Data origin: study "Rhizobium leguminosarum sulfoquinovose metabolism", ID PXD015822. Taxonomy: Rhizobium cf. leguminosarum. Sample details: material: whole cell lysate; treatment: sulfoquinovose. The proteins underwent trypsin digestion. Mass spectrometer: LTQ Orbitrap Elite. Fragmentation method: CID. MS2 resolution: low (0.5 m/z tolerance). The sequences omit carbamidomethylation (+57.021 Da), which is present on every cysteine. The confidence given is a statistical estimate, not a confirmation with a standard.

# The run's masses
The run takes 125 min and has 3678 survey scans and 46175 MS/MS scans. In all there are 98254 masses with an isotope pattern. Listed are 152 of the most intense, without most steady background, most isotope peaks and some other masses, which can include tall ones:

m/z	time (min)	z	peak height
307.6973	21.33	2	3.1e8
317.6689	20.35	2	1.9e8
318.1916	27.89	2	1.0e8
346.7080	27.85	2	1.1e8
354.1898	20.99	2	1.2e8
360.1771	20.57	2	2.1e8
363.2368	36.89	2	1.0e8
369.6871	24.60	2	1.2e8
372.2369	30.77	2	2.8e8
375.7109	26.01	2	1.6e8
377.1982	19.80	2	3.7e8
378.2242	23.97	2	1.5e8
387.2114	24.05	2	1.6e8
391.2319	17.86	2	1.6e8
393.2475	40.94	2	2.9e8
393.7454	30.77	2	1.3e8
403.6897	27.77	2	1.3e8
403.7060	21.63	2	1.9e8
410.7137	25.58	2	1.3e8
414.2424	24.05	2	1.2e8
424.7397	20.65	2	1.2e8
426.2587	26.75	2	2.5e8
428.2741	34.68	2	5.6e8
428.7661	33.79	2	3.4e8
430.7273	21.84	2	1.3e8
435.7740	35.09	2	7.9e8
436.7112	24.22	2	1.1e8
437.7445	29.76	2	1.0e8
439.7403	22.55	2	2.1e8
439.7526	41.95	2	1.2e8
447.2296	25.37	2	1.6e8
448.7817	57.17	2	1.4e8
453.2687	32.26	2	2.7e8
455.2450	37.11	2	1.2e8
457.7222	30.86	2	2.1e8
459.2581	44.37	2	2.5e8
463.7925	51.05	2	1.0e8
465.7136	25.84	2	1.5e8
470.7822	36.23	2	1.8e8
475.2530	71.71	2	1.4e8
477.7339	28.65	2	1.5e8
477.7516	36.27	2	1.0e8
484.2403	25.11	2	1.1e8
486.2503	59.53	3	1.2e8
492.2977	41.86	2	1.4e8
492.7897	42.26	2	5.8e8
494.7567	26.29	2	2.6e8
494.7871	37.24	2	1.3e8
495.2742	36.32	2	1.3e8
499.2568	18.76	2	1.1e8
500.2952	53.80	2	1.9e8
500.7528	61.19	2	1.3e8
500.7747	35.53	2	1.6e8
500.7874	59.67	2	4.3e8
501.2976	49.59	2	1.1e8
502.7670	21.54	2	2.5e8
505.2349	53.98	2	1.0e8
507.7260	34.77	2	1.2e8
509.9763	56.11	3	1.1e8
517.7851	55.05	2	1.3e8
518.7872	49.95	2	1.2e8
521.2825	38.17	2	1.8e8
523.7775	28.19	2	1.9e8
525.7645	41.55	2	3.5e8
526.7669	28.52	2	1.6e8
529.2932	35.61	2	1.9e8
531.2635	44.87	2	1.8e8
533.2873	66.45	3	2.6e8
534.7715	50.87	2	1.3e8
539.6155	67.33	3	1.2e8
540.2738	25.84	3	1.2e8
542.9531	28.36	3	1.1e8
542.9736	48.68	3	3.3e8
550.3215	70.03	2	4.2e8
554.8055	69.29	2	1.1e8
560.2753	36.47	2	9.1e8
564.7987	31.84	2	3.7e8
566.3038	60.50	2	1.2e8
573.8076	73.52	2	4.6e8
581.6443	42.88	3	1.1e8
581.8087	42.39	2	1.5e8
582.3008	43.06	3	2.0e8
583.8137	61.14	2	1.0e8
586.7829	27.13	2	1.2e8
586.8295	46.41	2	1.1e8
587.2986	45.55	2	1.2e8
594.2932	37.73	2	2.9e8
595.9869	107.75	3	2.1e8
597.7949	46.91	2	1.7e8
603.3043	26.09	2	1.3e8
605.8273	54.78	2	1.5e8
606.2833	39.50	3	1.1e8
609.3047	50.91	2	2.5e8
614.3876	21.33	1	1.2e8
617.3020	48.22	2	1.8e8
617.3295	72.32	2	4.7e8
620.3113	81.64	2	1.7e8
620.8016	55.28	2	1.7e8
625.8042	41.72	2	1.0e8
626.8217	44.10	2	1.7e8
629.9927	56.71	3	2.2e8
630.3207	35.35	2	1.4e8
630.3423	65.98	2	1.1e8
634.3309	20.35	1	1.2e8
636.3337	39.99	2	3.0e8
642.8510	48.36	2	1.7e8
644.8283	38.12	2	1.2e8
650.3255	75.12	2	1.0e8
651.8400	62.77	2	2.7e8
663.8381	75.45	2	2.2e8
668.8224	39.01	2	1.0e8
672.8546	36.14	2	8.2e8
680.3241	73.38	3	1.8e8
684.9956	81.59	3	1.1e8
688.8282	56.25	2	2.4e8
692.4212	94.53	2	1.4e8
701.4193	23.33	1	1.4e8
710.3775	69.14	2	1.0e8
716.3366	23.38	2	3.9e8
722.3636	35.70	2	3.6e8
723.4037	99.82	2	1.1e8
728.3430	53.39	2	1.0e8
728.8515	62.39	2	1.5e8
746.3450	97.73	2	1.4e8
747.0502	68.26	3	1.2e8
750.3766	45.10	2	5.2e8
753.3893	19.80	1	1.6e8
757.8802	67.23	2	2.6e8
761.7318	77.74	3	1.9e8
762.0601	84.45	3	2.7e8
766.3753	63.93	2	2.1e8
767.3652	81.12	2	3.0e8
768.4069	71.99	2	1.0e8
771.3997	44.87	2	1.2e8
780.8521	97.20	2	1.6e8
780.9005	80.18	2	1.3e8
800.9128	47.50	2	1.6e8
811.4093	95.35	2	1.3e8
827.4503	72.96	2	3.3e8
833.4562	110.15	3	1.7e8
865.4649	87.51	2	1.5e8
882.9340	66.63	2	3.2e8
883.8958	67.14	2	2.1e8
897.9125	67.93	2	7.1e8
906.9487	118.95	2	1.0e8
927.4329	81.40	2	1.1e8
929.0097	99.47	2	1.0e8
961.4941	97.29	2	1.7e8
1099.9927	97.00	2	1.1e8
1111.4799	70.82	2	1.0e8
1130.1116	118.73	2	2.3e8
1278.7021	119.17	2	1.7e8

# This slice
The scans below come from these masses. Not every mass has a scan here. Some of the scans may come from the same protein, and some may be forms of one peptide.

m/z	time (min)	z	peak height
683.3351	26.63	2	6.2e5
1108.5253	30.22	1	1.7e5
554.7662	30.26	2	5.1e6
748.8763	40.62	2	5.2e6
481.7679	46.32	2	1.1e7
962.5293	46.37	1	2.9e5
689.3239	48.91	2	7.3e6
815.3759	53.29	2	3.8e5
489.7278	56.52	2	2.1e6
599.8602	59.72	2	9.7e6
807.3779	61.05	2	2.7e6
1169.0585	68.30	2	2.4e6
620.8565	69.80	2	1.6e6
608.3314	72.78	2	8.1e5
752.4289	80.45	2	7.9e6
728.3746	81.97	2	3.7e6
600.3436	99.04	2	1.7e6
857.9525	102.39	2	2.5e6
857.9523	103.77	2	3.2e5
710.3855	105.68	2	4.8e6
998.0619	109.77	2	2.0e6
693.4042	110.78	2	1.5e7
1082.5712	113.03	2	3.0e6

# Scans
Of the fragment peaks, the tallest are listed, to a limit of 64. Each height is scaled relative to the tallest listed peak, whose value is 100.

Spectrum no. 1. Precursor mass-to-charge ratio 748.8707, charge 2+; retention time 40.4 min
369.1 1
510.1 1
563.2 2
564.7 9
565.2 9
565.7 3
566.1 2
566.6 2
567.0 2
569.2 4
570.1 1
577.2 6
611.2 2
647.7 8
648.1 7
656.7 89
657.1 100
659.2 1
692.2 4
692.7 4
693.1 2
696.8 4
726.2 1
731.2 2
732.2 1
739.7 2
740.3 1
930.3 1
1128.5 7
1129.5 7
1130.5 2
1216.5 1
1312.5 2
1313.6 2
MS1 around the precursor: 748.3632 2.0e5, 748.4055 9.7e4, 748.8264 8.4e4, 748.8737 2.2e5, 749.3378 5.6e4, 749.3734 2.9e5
Fragment ions: 1128.5 is y11 | 565.2 is y11++ | 657.1 is y13++ | 692.2 is y14++ | 647.7 is y13-H2O++ or y6 | 739.7 is precursor-H2O++
Top candidate: IAPSPTGEPHVGTAY
P(correct): 80%

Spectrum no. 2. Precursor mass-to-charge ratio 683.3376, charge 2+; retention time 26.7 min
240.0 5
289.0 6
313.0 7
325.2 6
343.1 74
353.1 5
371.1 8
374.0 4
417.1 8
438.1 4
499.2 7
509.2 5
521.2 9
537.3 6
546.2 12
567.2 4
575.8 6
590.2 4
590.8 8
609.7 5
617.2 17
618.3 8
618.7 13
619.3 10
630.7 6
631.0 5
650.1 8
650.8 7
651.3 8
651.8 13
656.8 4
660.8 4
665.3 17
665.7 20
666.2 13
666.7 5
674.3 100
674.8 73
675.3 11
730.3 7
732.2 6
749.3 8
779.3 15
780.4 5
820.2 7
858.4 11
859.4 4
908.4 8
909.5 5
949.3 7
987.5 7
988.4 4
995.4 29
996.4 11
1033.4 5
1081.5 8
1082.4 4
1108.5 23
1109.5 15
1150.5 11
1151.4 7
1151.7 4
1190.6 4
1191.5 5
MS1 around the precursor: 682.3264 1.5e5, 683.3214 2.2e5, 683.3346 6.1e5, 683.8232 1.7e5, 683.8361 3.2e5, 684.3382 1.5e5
Fragment ions: 374.0 is y3 | 521.2 is y4 | 650.1 is y5 | 779.3 is y6 | 908.4 is y7 | 995.4 is y8 | 1108.5 is y9 | 618.7 is y10++ | 371.1 is b3 | 1191.5 is b10 | 240.0 is b2-H2O | 353.1 is b3-H2O | 343.1 is a3 | 674.3 is precursor-H2O++ | 780.4 is y6 M+1 | 909.5 is y7 M+1 | 996.4 is y8 M+1 | 1109.5 is y9 M+1
Top candidate: EKLSEEEFQAR
P(correct): 99%

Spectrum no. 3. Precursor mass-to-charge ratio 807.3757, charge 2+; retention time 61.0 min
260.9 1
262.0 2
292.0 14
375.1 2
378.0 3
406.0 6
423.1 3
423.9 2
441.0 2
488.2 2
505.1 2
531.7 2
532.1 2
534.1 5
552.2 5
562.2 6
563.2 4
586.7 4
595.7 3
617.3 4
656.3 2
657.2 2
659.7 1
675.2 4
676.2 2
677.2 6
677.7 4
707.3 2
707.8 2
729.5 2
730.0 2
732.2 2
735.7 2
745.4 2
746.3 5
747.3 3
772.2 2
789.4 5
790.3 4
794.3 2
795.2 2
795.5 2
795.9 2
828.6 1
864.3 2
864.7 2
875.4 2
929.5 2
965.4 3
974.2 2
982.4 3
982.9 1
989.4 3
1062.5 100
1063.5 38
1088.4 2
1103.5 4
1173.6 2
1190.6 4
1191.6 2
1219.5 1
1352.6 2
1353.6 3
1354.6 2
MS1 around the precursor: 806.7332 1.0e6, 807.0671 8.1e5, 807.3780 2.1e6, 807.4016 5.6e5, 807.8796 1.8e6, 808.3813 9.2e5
Fragment ions: 375.1 is y3 | 488.2 is y4 | 617.3 is y5 | 965.4 is y8 | 1062.5 is y9 | 531.7 is y9++ | 1190.6 is y10 | 595.7 is y10++ | 1353.6 is y11 | 552.2 is b4 | 1352.6 is b11 | 1173.6 is y10-NH3 | 586.7 is y10-H2O++ | 406.0 is b3-H2O | 534.1 is b4-H2O | 795.2 is b6-NH3 | 1063.5 is y9 M+1 | 1191.6 is y10 M+1 | 1354.6 is y11 M+1
Top candidate: EMYQPYGQELLDK
P(correct): 99%

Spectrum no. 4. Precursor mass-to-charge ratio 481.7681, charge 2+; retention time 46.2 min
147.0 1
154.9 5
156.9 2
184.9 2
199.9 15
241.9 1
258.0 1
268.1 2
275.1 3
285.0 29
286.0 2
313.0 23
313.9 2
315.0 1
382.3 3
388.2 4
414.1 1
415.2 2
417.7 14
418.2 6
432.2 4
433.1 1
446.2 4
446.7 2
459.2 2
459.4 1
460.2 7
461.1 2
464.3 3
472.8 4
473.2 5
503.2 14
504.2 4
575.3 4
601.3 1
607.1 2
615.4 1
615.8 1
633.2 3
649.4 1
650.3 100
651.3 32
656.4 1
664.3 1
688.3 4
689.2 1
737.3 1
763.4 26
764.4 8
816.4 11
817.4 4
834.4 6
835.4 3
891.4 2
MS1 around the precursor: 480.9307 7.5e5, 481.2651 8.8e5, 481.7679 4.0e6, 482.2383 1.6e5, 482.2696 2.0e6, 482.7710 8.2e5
Fragment ions: 275.1 is y2 | 388.2 is y3 | 503.2 is y4 | 650.3 is y5 | 763.4 is y6 | 382.3 is y6++ | 834.4 is y7 | 417.7 is y7++ | 446.2 is y8++ | 199.9 is b3 | 313.0 is b4 | 460.2 is b5 | 575.3 is b6 | 688.3 is b7 | 816.4 is b8 | 633.2 is y5-NH3 | 432.2 is a5 | 472.8 is precursor-H2O++ | 461.1 is b5 M+1 | 504.2 is y4 M+1 | 651.3 is y5 M+1 | 689.2 is b7 M+1 | 764.4 is y6 M+1 | 835.4 is y7 M+1
Top candidate: AGAIFDIQK
P(correct): 99%

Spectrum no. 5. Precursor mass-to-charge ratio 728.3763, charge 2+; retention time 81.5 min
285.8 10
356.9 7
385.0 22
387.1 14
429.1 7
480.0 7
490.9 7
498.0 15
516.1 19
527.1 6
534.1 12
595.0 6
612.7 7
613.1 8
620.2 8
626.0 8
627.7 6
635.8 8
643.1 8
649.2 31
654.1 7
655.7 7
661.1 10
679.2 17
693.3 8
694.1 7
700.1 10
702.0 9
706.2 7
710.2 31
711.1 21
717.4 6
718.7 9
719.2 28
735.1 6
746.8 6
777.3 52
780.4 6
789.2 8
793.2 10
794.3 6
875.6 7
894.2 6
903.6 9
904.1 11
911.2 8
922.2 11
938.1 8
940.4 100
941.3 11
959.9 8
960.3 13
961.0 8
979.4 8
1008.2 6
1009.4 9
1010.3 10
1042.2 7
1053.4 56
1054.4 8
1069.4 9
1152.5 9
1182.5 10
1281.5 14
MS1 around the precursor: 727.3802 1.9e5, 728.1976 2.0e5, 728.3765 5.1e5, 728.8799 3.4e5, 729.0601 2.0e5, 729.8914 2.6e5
Fragment ions: 387.1 is y3 | 534.1 is y4 | 649.2 is y5 | 777.3 is y6 | 940.4 is y7 | 1053.4 is y8 | 527.1 is y8++ | 1152.5 is y9 | 620.2 is y10++ | 516.1 is b5 | 679.2 is b6 | 922.2 is b8 | 1069.4 is b9 | 1182.5 is b10 | 1281.5 is b11 | 285.8 is b3-H2O | 385.0 is b4-H2O | 498.0 is b5-H2O | 661.1 is b6-H2O | 789.2 is b7-H2O | 894.2 is a8 | 719.2 is precursor-H2O++ | 941.3 is y7 M+1 | 1054.4 is y8 M+1
Top candidate: TDSVLYQDFLVR
P(correct): 99%

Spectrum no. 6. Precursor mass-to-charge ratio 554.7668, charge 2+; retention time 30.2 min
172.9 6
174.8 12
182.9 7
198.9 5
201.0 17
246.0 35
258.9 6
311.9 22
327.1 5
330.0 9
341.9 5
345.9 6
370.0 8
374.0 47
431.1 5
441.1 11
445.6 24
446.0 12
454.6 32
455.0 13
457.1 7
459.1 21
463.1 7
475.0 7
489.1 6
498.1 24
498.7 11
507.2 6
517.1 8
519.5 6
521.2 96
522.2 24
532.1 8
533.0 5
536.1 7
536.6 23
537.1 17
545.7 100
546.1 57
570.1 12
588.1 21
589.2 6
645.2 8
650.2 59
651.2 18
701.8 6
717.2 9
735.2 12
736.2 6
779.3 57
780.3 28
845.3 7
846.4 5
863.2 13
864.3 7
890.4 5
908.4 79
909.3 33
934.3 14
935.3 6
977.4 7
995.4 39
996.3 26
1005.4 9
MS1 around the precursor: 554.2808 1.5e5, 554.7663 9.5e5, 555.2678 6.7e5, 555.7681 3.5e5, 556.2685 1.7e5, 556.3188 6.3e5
Compared with scan 2, the neutral mass is about 257.14 Da lighter. The peaks in common include scan 2's y3, y4, y5, y6, y7 and y8. Shifted by that mass: that scan's b10 to 934.3 (b8 here).
Fragment ions: 246.0 is y2 | 374.0 is y3 | 521.2 is y4 | 650.2 is y5 | 779.3 is y6 | 908.4 is y7 | 454.6 is y7++ | 995.4 is y8 | 498.1 is y8++ | 201.0 is b2 | 330.0 is b3 | 459.1 is b4 | 588.1 is b5 | 735.2 is b6 | 863.2 is b7 | 934.3 is b8 | 890.4 is y7-H2O | 445.6 is y7-H2O++ | 977.4 is y8-H2O | 311.9 is b3-H2O | 441.1 is b4-H2O | 570.1 is b5-H2O | 717.2 is b6-H2O | 845.3 is b7-H2O | 431.1 is a4 | 545.7 is precursor-H2O++ | 522.2 is y4 M+1 | 589.2 is b5 M+1 | 651.2 is y5 M+1 | 736.2 is b6 M+1 | 780.3 is y6 M+1 | 864.3 is b7 M+1 | 909.3 is y7 M+1 | 935.3 is b8 M+1 | 996.3 is y8 M+1
Top candidate: LSEEEFQAR
P(correct): 99%

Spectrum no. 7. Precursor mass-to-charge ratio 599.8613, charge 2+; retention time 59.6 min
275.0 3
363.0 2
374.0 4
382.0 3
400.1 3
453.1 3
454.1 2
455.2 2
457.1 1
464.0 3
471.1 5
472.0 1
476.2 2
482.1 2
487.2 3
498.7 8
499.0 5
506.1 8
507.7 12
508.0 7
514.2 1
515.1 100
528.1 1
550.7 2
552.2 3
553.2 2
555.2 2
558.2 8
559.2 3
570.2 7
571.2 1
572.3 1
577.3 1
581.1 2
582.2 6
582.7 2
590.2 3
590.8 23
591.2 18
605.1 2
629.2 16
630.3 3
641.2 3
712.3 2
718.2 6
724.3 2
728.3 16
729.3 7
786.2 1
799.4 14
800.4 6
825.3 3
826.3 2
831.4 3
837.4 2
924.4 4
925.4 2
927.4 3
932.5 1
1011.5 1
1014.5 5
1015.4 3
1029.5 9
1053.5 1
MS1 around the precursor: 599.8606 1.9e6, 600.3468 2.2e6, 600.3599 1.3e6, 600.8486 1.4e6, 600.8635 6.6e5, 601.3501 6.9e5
Fragment ions: 275.0 is y3 | 374.0 is y4 | 487.2 is y5 | 558.2 is y6 | 629.2 is y7 | 728.3 is y8 | 799.4 is y9 | 927.4 is y10 | 1014.5 is y11 | 507.7 is y11++ | 400.1 is b4 | 471.1 is b5 | 570.2 is b6 | 641.2 is b7 | 825.3 is b9 | 924.4 is b10 | 498.7 is y11-H2O++ | 382.0 is b4-H2O | 453.1 is b5-H2O | 552.2 is b6-H2O | 590.8 is precursor-H2O++ | 472.0 is b5 M+1 | 559.2 is y6 M+1 | 571.2 is b6 M+1 | 630.3 is y7 M+1 | 729.3 is y8 M+1 | 800.4 is y9 M+1 | 826.3 is b9 M+1 | 925.4 is b10 M+1 | 1015.4 is y11 M+1
Top candidate: LASQAVAALVGAK
P(correct): 99%

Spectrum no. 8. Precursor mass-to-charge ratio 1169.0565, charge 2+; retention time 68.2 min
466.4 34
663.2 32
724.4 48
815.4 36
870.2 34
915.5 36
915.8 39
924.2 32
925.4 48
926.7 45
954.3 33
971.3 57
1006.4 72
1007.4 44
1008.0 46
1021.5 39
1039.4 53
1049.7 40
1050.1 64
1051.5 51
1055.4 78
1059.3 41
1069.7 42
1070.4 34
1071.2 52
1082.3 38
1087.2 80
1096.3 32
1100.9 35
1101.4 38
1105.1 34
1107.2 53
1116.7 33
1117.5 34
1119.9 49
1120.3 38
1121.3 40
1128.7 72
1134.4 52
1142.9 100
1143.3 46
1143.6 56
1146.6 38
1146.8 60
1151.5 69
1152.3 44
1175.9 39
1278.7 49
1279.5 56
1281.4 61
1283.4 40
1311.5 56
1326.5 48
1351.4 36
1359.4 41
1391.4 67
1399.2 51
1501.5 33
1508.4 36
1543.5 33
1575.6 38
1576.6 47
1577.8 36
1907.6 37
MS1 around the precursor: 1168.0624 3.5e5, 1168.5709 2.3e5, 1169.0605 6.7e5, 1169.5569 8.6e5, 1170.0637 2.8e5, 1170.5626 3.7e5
Fragment ions: none made
Top candidate: none found

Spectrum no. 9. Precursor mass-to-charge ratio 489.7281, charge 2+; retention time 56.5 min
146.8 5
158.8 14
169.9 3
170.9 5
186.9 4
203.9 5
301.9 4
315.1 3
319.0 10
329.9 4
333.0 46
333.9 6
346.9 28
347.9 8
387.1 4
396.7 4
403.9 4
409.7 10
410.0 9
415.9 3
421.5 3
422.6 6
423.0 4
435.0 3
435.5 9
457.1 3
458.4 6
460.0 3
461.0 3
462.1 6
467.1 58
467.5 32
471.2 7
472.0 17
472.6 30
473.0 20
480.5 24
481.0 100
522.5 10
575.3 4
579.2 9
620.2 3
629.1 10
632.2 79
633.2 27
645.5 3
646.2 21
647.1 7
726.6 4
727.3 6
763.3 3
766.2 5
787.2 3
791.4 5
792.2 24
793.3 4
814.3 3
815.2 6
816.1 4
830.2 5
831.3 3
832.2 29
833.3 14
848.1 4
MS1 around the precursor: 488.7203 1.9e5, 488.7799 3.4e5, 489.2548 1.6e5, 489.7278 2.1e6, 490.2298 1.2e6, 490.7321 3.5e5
Fragment ions: 333.0 is y2 | 462.1 is y3 | 632.2 is y5 | 792.2 is y6 | 346.9 is b2 | 403.9 is b3 | 646.2 is b5 | 832.2 is b6 | 315.1 is y2-H2O | 319.0 is a2 | 481.0 is precursor-H2O++ | 633.2 is y5 M+1 | 647.1 is b5 M+1 | 793.3 is y6 M+1 | 833.3 is b6 M+1
Top candidate: WCGLEWK
P(correct): 99%

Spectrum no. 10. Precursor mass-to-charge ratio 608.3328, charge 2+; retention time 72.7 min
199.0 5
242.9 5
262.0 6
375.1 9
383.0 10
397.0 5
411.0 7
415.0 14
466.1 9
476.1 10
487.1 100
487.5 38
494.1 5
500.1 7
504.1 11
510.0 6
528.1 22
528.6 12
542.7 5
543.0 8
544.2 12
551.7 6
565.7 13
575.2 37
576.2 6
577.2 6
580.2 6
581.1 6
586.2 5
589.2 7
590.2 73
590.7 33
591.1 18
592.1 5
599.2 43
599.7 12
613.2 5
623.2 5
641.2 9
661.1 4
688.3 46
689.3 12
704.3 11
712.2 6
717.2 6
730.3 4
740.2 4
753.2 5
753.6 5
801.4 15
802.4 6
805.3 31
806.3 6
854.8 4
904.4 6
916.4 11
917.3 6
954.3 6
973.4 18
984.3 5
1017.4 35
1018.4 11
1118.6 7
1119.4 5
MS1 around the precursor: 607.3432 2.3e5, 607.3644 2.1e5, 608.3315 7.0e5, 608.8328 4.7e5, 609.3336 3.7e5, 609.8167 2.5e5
Fragment ions: 262.0 is y2 | 375.1 is y3 | 504.1 is y4 | 575.2 is y5 | 688.3 is y6 | 801.4 is y7 | 916.4 is y8 | 1017.4 is y9 | 1118.6 is y10 | 199.0 is b2 | 415.0 is b4 | 528.1 is b5 | 641.2 is b6 | 712.2 is b7 | 954.3 is b9 | 487.1 is y4-NH3 | 397.0 is b4-H2O | 510.0 is b5-H2O | 623.2 is b6-H2O | 613.2 is a6 | 599.2 is precursor-H2O++ | 576.2 is y5 M+1 | 689.3 is y6 M+1 | 802.4 is y7 M+1 | 917.3 is y8 M+1 | 1018.4 is y9 M+1
Top candidate: PTTDILAELSR
P(correct): 99%

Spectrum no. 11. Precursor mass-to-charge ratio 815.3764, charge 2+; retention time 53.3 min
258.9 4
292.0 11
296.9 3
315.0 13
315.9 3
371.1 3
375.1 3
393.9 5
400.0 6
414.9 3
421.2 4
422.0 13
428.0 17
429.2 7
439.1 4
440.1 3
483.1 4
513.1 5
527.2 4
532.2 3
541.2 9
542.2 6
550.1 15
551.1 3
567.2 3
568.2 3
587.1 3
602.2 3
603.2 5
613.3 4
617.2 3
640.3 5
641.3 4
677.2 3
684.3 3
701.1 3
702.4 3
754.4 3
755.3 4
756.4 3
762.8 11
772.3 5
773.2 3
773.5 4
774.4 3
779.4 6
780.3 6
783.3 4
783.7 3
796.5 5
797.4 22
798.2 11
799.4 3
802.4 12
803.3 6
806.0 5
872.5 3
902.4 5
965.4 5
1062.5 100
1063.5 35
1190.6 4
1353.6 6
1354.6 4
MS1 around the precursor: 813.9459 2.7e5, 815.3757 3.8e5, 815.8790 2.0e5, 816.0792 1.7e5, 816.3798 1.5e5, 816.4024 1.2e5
Compared with scan 3, this peptide measures about 16.00 Da heavier. The peaks in common include that scan's y3, y5, y8, y9, y10 and y11. Moved by the same mass: scan 3's b4 to 568.2.
Fragment ions: 375.1 is y3 | 617.2 is y5 | 802.4 is y7 | 965.4 is y8 | 1062.5 is y9 | 1190.6 is y10 | 1353.6 is y11 | 568.2 is b4 | 422.0 is b3-H2O | 550.1 is b4-H2O | 803.3 is y7 M+1 | 1063.5 is y9 M+1 | 1354.6 is y11 M+1
Top candidate: EM[Oxidation]YQPYGQELLDK
P(correct): 99%

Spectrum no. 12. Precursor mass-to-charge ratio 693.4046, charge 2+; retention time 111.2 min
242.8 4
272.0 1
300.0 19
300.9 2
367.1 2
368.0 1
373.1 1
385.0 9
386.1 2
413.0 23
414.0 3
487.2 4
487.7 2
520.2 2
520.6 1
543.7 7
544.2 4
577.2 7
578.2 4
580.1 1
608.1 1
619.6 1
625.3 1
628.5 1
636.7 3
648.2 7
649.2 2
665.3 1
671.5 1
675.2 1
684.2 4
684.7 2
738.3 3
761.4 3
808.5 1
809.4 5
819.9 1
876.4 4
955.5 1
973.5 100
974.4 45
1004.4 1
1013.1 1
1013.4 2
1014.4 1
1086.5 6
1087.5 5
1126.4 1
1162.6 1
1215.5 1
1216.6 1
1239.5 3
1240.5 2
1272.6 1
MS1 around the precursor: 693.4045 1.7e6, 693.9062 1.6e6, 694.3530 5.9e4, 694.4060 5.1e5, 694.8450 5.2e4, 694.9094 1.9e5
Fragment ions: 373.1 is y3 | 520.2 is y4 | 577.2 is y5 | 648.2 is y6 | 761.4 is y7 | 876.4 is y8 | 973.5 is y9 | 487.2 is y9++ | 1086.5 is y10 | 543.7 is y10++ | 636.7 is y12++ | 300.0 is b3 | 413.0 is b4 | 738.3 is b7 | 809.4 is b8 | 1013.4 is b10 | 1239.5 is b12 | 385.0 is a4 | 684.2 is precursor-H2O++ | 414.0 is b4 M+1 | 578.2 is y5 M+1 | 649.2 is y6 M+1 | 974.4 is y9 M+1 | 1014.4 is b10 M+1 | 1240.5 is b12 M+1
Top candidate: LGELPDLAGFLLK
P(correct): 99%

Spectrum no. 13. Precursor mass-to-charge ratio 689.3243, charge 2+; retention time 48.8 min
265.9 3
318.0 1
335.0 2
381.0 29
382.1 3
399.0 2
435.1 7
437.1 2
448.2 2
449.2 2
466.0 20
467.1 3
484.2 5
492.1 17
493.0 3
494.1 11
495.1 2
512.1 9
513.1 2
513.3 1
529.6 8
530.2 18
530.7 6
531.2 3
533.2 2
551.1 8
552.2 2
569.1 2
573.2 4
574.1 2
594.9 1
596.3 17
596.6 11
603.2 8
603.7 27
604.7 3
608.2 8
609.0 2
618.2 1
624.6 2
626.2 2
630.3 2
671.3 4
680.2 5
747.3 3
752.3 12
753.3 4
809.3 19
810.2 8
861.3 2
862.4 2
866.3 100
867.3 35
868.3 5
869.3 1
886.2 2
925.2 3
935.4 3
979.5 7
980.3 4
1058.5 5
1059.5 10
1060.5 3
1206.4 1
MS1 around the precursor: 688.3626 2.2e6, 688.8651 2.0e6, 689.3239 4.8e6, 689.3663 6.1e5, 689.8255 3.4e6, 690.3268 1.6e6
Fragment ions: 435.1 is y3 | 492.1 is y4 | 752.3 is y6 | 809.3 is y7 | 866.3 is y8 | 979.5 is y9 | 596.3 is y11++ | 399.0 is b4 | 512.1 is b5 | 626.2 is b7 | 886.2 is b9 | 265.9 is b3-H2O | 381.0 is b4-H2O | 494.1 is b5-H2O | 551.1 is b6-H2O | 608.2 is b7-H2O | 925.2 is b10-H2O | 484.2 is a5 | 680.2 is precursor-H2O++ | 382.1 is b4-H2O M+1 | 493.0 is y4 M+1 | 495.1 is b5-H2O M+1 | 513.1 is b5 M+1 | 552.2 is b6-H2O M+1 | 609.0 is b7-H2O M+1 | 753.3 is y6 M+1 | 810.2 is y7 M+1 | 867.3 is y8 M+1 | 980.3 is y9 M+1
Top candidate: EGPDIGGPYGPYR
P(correct): 99%

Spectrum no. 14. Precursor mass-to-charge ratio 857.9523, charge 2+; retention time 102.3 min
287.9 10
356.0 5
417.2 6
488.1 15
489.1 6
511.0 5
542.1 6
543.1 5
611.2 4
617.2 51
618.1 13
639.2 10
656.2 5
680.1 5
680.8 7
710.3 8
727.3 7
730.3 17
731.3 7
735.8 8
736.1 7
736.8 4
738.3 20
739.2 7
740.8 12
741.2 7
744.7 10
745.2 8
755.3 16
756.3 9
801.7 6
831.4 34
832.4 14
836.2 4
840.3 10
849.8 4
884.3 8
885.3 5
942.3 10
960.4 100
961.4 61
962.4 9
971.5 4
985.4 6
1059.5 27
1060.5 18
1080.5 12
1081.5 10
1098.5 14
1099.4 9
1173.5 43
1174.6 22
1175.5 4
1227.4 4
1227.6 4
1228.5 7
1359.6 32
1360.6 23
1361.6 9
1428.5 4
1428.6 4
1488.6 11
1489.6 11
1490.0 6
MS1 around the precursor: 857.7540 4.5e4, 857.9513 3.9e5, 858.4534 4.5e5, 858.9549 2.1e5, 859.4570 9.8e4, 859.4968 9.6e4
Fragment ions: 417.2 is y3 | 488.1 is y4 | 617.2 is y5 | 730.3 is y6 | 831.4 is y7 | 960.4 is y8 | 1059.5 is y9 | 1173.5 is y10 | 1359.6 is y11 | 1488.6 is y12 | 744.7 is y12++ | 356.0 is b3 | 542.1 is b4 | 656.2 is b5 | 755.3 is b6 | 884.3 is b7 | 985.4 is b8 | 1098.5 is b9 | 1227.6 is b10 | 942.3 is y8-H2O | 735.8 is y12-H2O++ | 639.2 is b5-NH3 | 738.3 is b6-NH3 | 1080.5 is b9-H2O | 727.3 is a6 | 489.1 is y4 M+1 | 618.1 is y5 M+1 | 731.3 is y6 M+1 | 739.2 is b6-NH3 M+1 | 756.3 is b6 M+1 | 832.4 is y7 M+1 | 885.3 is b7 M+1 | 961.4 is y8 M+1 | 1060.5 is y9 M+1 | 1099.4 is b9 M+1 | 1174.6 is y10 M+1 | 1360.6 is y11 M+1 | 1489.6 is y12 M+1
Top candidate: ILEWNVETIEAELR
P(correct): 99%

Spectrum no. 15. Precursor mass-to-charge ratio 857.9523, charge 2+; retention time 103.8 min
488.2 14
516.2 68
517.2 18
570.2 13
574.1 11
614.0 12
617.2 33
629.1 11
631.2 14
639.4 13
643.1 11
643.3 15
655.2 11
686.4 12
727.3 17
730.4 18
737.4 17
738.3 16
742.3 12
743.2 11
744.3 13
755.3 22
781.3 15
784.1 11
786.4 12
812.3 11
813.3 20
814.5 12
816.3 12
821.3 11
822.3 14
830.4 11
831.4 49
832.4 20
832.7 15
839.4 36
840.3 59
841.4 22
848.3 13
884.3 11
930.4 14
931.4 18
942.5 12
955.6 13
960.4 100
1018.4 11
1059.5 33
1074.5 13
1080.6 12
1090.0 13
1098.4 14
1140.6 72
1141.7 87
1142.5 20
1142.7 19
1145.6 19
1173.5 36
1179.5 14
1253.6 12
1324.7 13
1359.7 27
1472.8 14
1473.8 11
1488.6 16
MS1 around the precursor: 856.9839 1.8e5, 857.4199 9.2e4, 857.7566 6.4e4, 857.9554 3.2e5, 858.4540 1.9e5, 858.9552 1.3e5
The same precursor as scan 14. Shared peaks include scan 14's y5, y6, y7, y8, y9, y10, y11 and y12.
Fragment ions: 488.2 is y4 | 617.2 is y5 | 730.4 is y6 | 831.4 is y7 | 960.4 is y8 | 1059.5 is y9 | 1173.5 is y10 | 1359.7 is y11 | 1488.6 is y12 | 755.3 is b6 | 884.3 is b7 | 1098.4 is b9 | 737.4 is b6-H2O | 1080.6 is b9-H2O | 727.3 is a6 | 832.4 is y7 M+1
Top candidate: ILEWNVETIEAELR
P(correct): 99%

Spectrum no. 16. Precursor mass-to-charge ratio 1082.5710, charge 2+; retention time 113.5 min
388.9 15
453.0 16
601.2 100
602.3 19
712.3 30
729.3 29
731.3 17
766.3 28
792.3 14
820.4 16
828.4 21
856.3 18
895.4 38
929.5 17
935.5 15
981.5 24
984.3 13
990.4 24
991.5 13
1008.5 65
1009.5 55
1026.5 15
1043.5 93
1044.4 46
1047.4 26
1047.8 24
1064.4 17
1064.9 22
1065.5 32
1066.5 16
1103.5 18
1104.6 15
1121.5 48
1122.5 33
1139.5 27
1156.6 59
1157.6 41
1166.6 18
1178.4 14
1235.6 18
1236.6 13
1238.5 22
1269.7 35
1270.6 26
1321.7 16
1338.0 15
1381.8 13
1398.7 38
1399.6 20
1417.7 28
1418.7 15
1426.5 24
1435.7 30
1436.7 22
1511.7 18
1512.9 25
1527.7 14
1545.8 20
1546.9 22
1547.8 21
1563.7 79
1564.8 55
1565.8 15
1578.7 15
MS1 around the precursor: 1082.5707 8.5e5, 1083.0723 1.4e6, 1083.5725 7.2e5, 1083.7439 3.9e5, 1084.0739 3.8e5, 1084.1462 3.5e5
Fragment ions: 601.2 is y5 | 729.3 is y6 | 828.4 is y7 | 929.5 is y8 | 1043.5 is y9 | 1156.6 is y10 | 1269.7 is y11 | 1398.7 is y12 | 1511.7 is y13 | 766.3 is b7 | 895.4 is b8 | 1008.5 is b9 | 1121.5 is b10 | 1235.6 is b11 | 1435.7 is b13 | 1563.7 is b14 | 712.3 is y6-NH3 | 1026.5 is y9-NH3 | 1139.5 is y10-NH3 | 1103.5 is b10-H2O | 1417.7 is b13-H2O | 1545.8 is b14-H2O | 990.4 is b9-H2O or y17++ | 602.3 is y5 M+1 | 1044.4 is y9 M+1 | 1104.6 is b10-H2O M+1 | 1122.5 is b10 M+1 | 1157.6 is y10 M+1 | 1236.6 is b11 M+1 | 1270.6 is y11 M+1 | 1399.6 is y12 M+1 | 1436.7 is b13 M+1 | 1564.8 is b14 M+1
Top candidate: SPPEEILEILNTVQPDLEK
P(correct): 99%

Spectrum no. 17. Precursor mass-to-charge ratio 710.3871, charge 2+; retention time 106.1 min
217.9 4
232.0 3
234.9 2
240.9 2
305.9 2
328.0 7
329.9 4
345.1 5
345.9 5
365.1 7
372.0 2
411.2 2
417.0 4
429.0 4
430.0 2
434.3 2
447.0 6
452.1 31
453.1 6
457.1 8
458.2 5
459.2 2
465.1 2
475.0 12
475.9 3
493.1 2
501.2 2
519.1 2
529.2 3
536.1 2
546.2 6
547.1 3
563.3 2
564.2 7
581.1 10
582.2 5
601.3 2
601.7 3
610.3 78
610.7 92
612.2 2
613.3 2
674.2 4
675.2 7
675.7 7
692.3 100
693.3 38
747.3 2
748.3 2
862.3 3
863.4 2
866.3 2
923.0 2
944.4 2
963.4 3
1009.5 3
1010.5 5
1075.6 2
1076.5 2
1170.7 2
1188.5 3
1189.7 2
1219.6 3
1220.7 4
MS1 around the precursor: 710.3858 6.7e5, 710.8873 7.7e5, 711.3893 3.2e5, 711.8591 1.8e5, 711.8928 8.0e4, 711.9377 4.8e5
Fragment ions: 232.0 is y2 | 345.1 is y3 | 529.2 is y5 | 747.3 is y7 | 862.3 is y8 | 1009.5 is y9 | 1219.6 is y11 | 610.7 is y11++ | 1075.6 is b10 | 1188.5 is b11 | 944.4 is b9-H2O | 863.4 is y8 M+1 | 1189.7 is b11 M+1
Top candidate: SLPLFDSMAILGR
P(correct): 98%

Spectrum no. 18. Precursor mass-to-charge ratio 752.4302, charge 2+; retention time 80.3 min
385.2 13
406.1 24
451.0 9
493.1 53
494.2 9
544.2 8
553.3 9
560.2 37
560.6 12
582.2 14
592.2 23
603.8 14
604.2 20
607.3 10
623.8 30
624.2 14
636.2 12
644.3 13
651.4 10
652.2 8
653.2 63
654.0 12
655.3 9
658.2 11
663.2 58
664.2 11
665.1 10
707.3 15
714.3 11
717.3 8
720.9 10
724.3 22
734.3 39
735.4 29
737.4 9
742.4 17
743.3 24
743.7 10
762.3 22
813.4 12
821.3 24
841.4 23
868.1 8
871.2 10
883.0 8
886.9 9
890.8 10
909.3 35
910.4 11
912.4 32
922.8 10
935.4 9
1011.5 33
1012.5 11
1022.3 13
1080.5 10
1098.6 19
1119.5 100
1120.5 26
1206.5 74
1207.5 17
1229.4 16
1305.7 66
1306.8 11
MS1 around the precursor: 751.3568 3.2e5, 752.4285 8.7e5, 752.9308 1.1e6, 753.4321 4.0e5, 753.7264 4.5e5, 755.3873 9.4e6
Fragment ions: 406.1 is y4 | 493.1 is y5 | 592.2 is y6 | 663.2 is y7 | 762.3 is y8 | 909.3 is y9 | 1022.3 is y10 | 1119.5 is y11 | 560.2 is y11++ | 1206.5 is y12 | 603.8 is y12++ | 1305.7 is y13 | 653.2 is y13++ | 385.2 is b4 | 742.4 is b7 | 841.4 is b8 | 912.4 is b9 | 1011.5 is b10 | 1098.6 is b11 | 724.3 is b7-H2O | 1080.5 is b11-H2O | 714.3 is a7 | 813.4 is a8 | 743.3 is precursor-H2O++ | 494.2 is y5 M+1 | 664.2 is y7 M+1 | 910.4 is y9 M+1 | 1012.5 is b10 M+1 | 1120.5 is y11 M+1 | 1207.5 is y12 M+1 | 1306.8 is y13 M+1
Top candidate: VVVSPLFVAVSGSSR
P(correct): 99%

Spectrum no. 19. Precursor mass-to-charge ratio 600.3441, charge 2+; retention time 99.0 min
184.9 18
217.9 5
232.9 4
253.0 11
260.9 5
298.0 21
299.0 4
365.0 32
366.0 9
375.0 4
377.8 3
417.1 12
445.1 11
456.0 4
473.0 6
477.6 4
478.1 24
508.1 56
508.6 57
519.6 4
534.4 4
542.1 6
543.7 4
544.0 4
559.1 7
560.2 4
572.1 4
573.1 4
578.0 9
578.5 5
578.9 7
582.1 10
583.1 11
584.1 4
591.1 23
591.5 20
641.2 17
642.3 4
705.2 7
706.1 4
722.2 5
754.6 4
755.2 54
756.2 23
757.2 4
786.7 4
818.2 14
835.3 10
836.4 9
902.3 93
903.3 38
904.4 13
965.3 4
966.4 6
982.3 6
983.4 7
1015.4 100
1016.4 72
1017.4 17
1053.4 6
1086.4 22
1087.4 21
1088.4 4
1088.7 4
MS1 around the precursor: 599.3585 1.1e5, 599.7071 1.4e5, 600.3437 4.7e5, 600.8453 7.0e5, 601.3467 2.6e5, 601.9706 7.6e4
Fragment ions: 217.9 is y2 | 365.0 is y3 | 478.1 is y4 | 641.2 is y5 | 755.2 is y6 | 902.3 is y7 | 1015.4 is y8 | 508.6 is y8++ | 1086.4 is y9 | 543.7 is y9++ | 184.9 is b2 | 298.0 is b3 | 445.1 is b4 | 559.1 is b5 | 722.2 is b6 | 835.3 is b7 | 982.3 is b8 | 1053.4 is b9 | 542.1 is b5-NH3 | 705.2 is b6-NH3 | 818.2 is b7-NH3 | 965.3 is b8-NH3 | 417.1 is a4 | 591.1 is precursor-H2O++ | 366.0 is y3 M+1 | 642.3 is y5 M+1 | 756.2 is y6 M+1 | 903.3 is y7 M+1 | 1016.4 is y8 M+1
Top candidate: IALFNYLFAK
P(correct): 99%

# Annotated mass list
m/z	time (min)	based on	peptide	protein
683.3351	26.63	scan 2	EKLSEEEFQAR	gltX
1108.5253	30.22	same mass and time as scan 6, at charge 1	LSEEEFQAR	gltX
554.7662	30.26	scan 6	LSEEEFQAR	gltX
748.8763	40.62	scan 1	IAPSPTGEPHVGTAY (uncertain)	gltX, if the peptide is right
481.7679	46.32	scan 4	AGAIFDIQK	gltX
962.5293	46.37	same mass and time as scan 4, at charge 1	AGAIFDIQK	gltX
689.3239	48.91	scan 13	EGPDIGGPYGPYR	gltX
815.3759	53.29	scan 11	EM[Oxidation]YQPYGQELLDK	a variant or close relative of gltX
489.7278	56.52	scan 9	WCGLEWK	gltX
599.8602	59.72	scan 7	LASQAVAALVGAK	a variant or close relative of gltX
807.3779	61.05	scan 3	EMYQPYGQELLDK	a variant or close relative of gltX
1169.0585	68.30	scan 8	unassigned	-
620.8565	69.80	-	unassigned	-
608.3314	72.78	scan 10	PTTDILAELSR	ATP-binding protein (A0A154ICR3)
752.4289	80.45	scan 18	VVVSPLFVAVSGSSR	gltX
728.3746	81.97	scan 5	TDSVLYQDFLVR	ATP-binding protein (A0A154ICR3)
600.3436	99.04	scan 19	IALFNYLFAK	gltX
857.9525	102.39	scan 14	ILEWNVETIEAELR	gltX
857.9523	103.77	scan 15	ILEWNVETIEAELR	gltX
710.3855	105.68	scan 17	SLPLFDSMAILGR	gltX
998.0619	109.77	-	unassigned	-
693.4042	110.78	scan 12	LGELPDLAGFLLK	gltX
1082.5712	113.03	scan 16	SPPEEILEILNTVQPDLEK	gltX

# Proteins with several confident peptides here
- Scans 2, 3, 4, 6, 7, 9, 11, 12, 13, 14, 15, 16, 17, 18 and 19: 13 peptides of Glutamate--tRNA ligase (gltX, B5ZQW4, Rhizobium leguminosarum) or of its close relatives. Scan 1 may belong here too.
- Scans 5 and 10: 2 peptides of ATP-binding protein (A4A59_30720, A0A154ICR3, Rhizobium leguminosarum). These scans cover residues 299-309 and 354-365 of its 504 residues.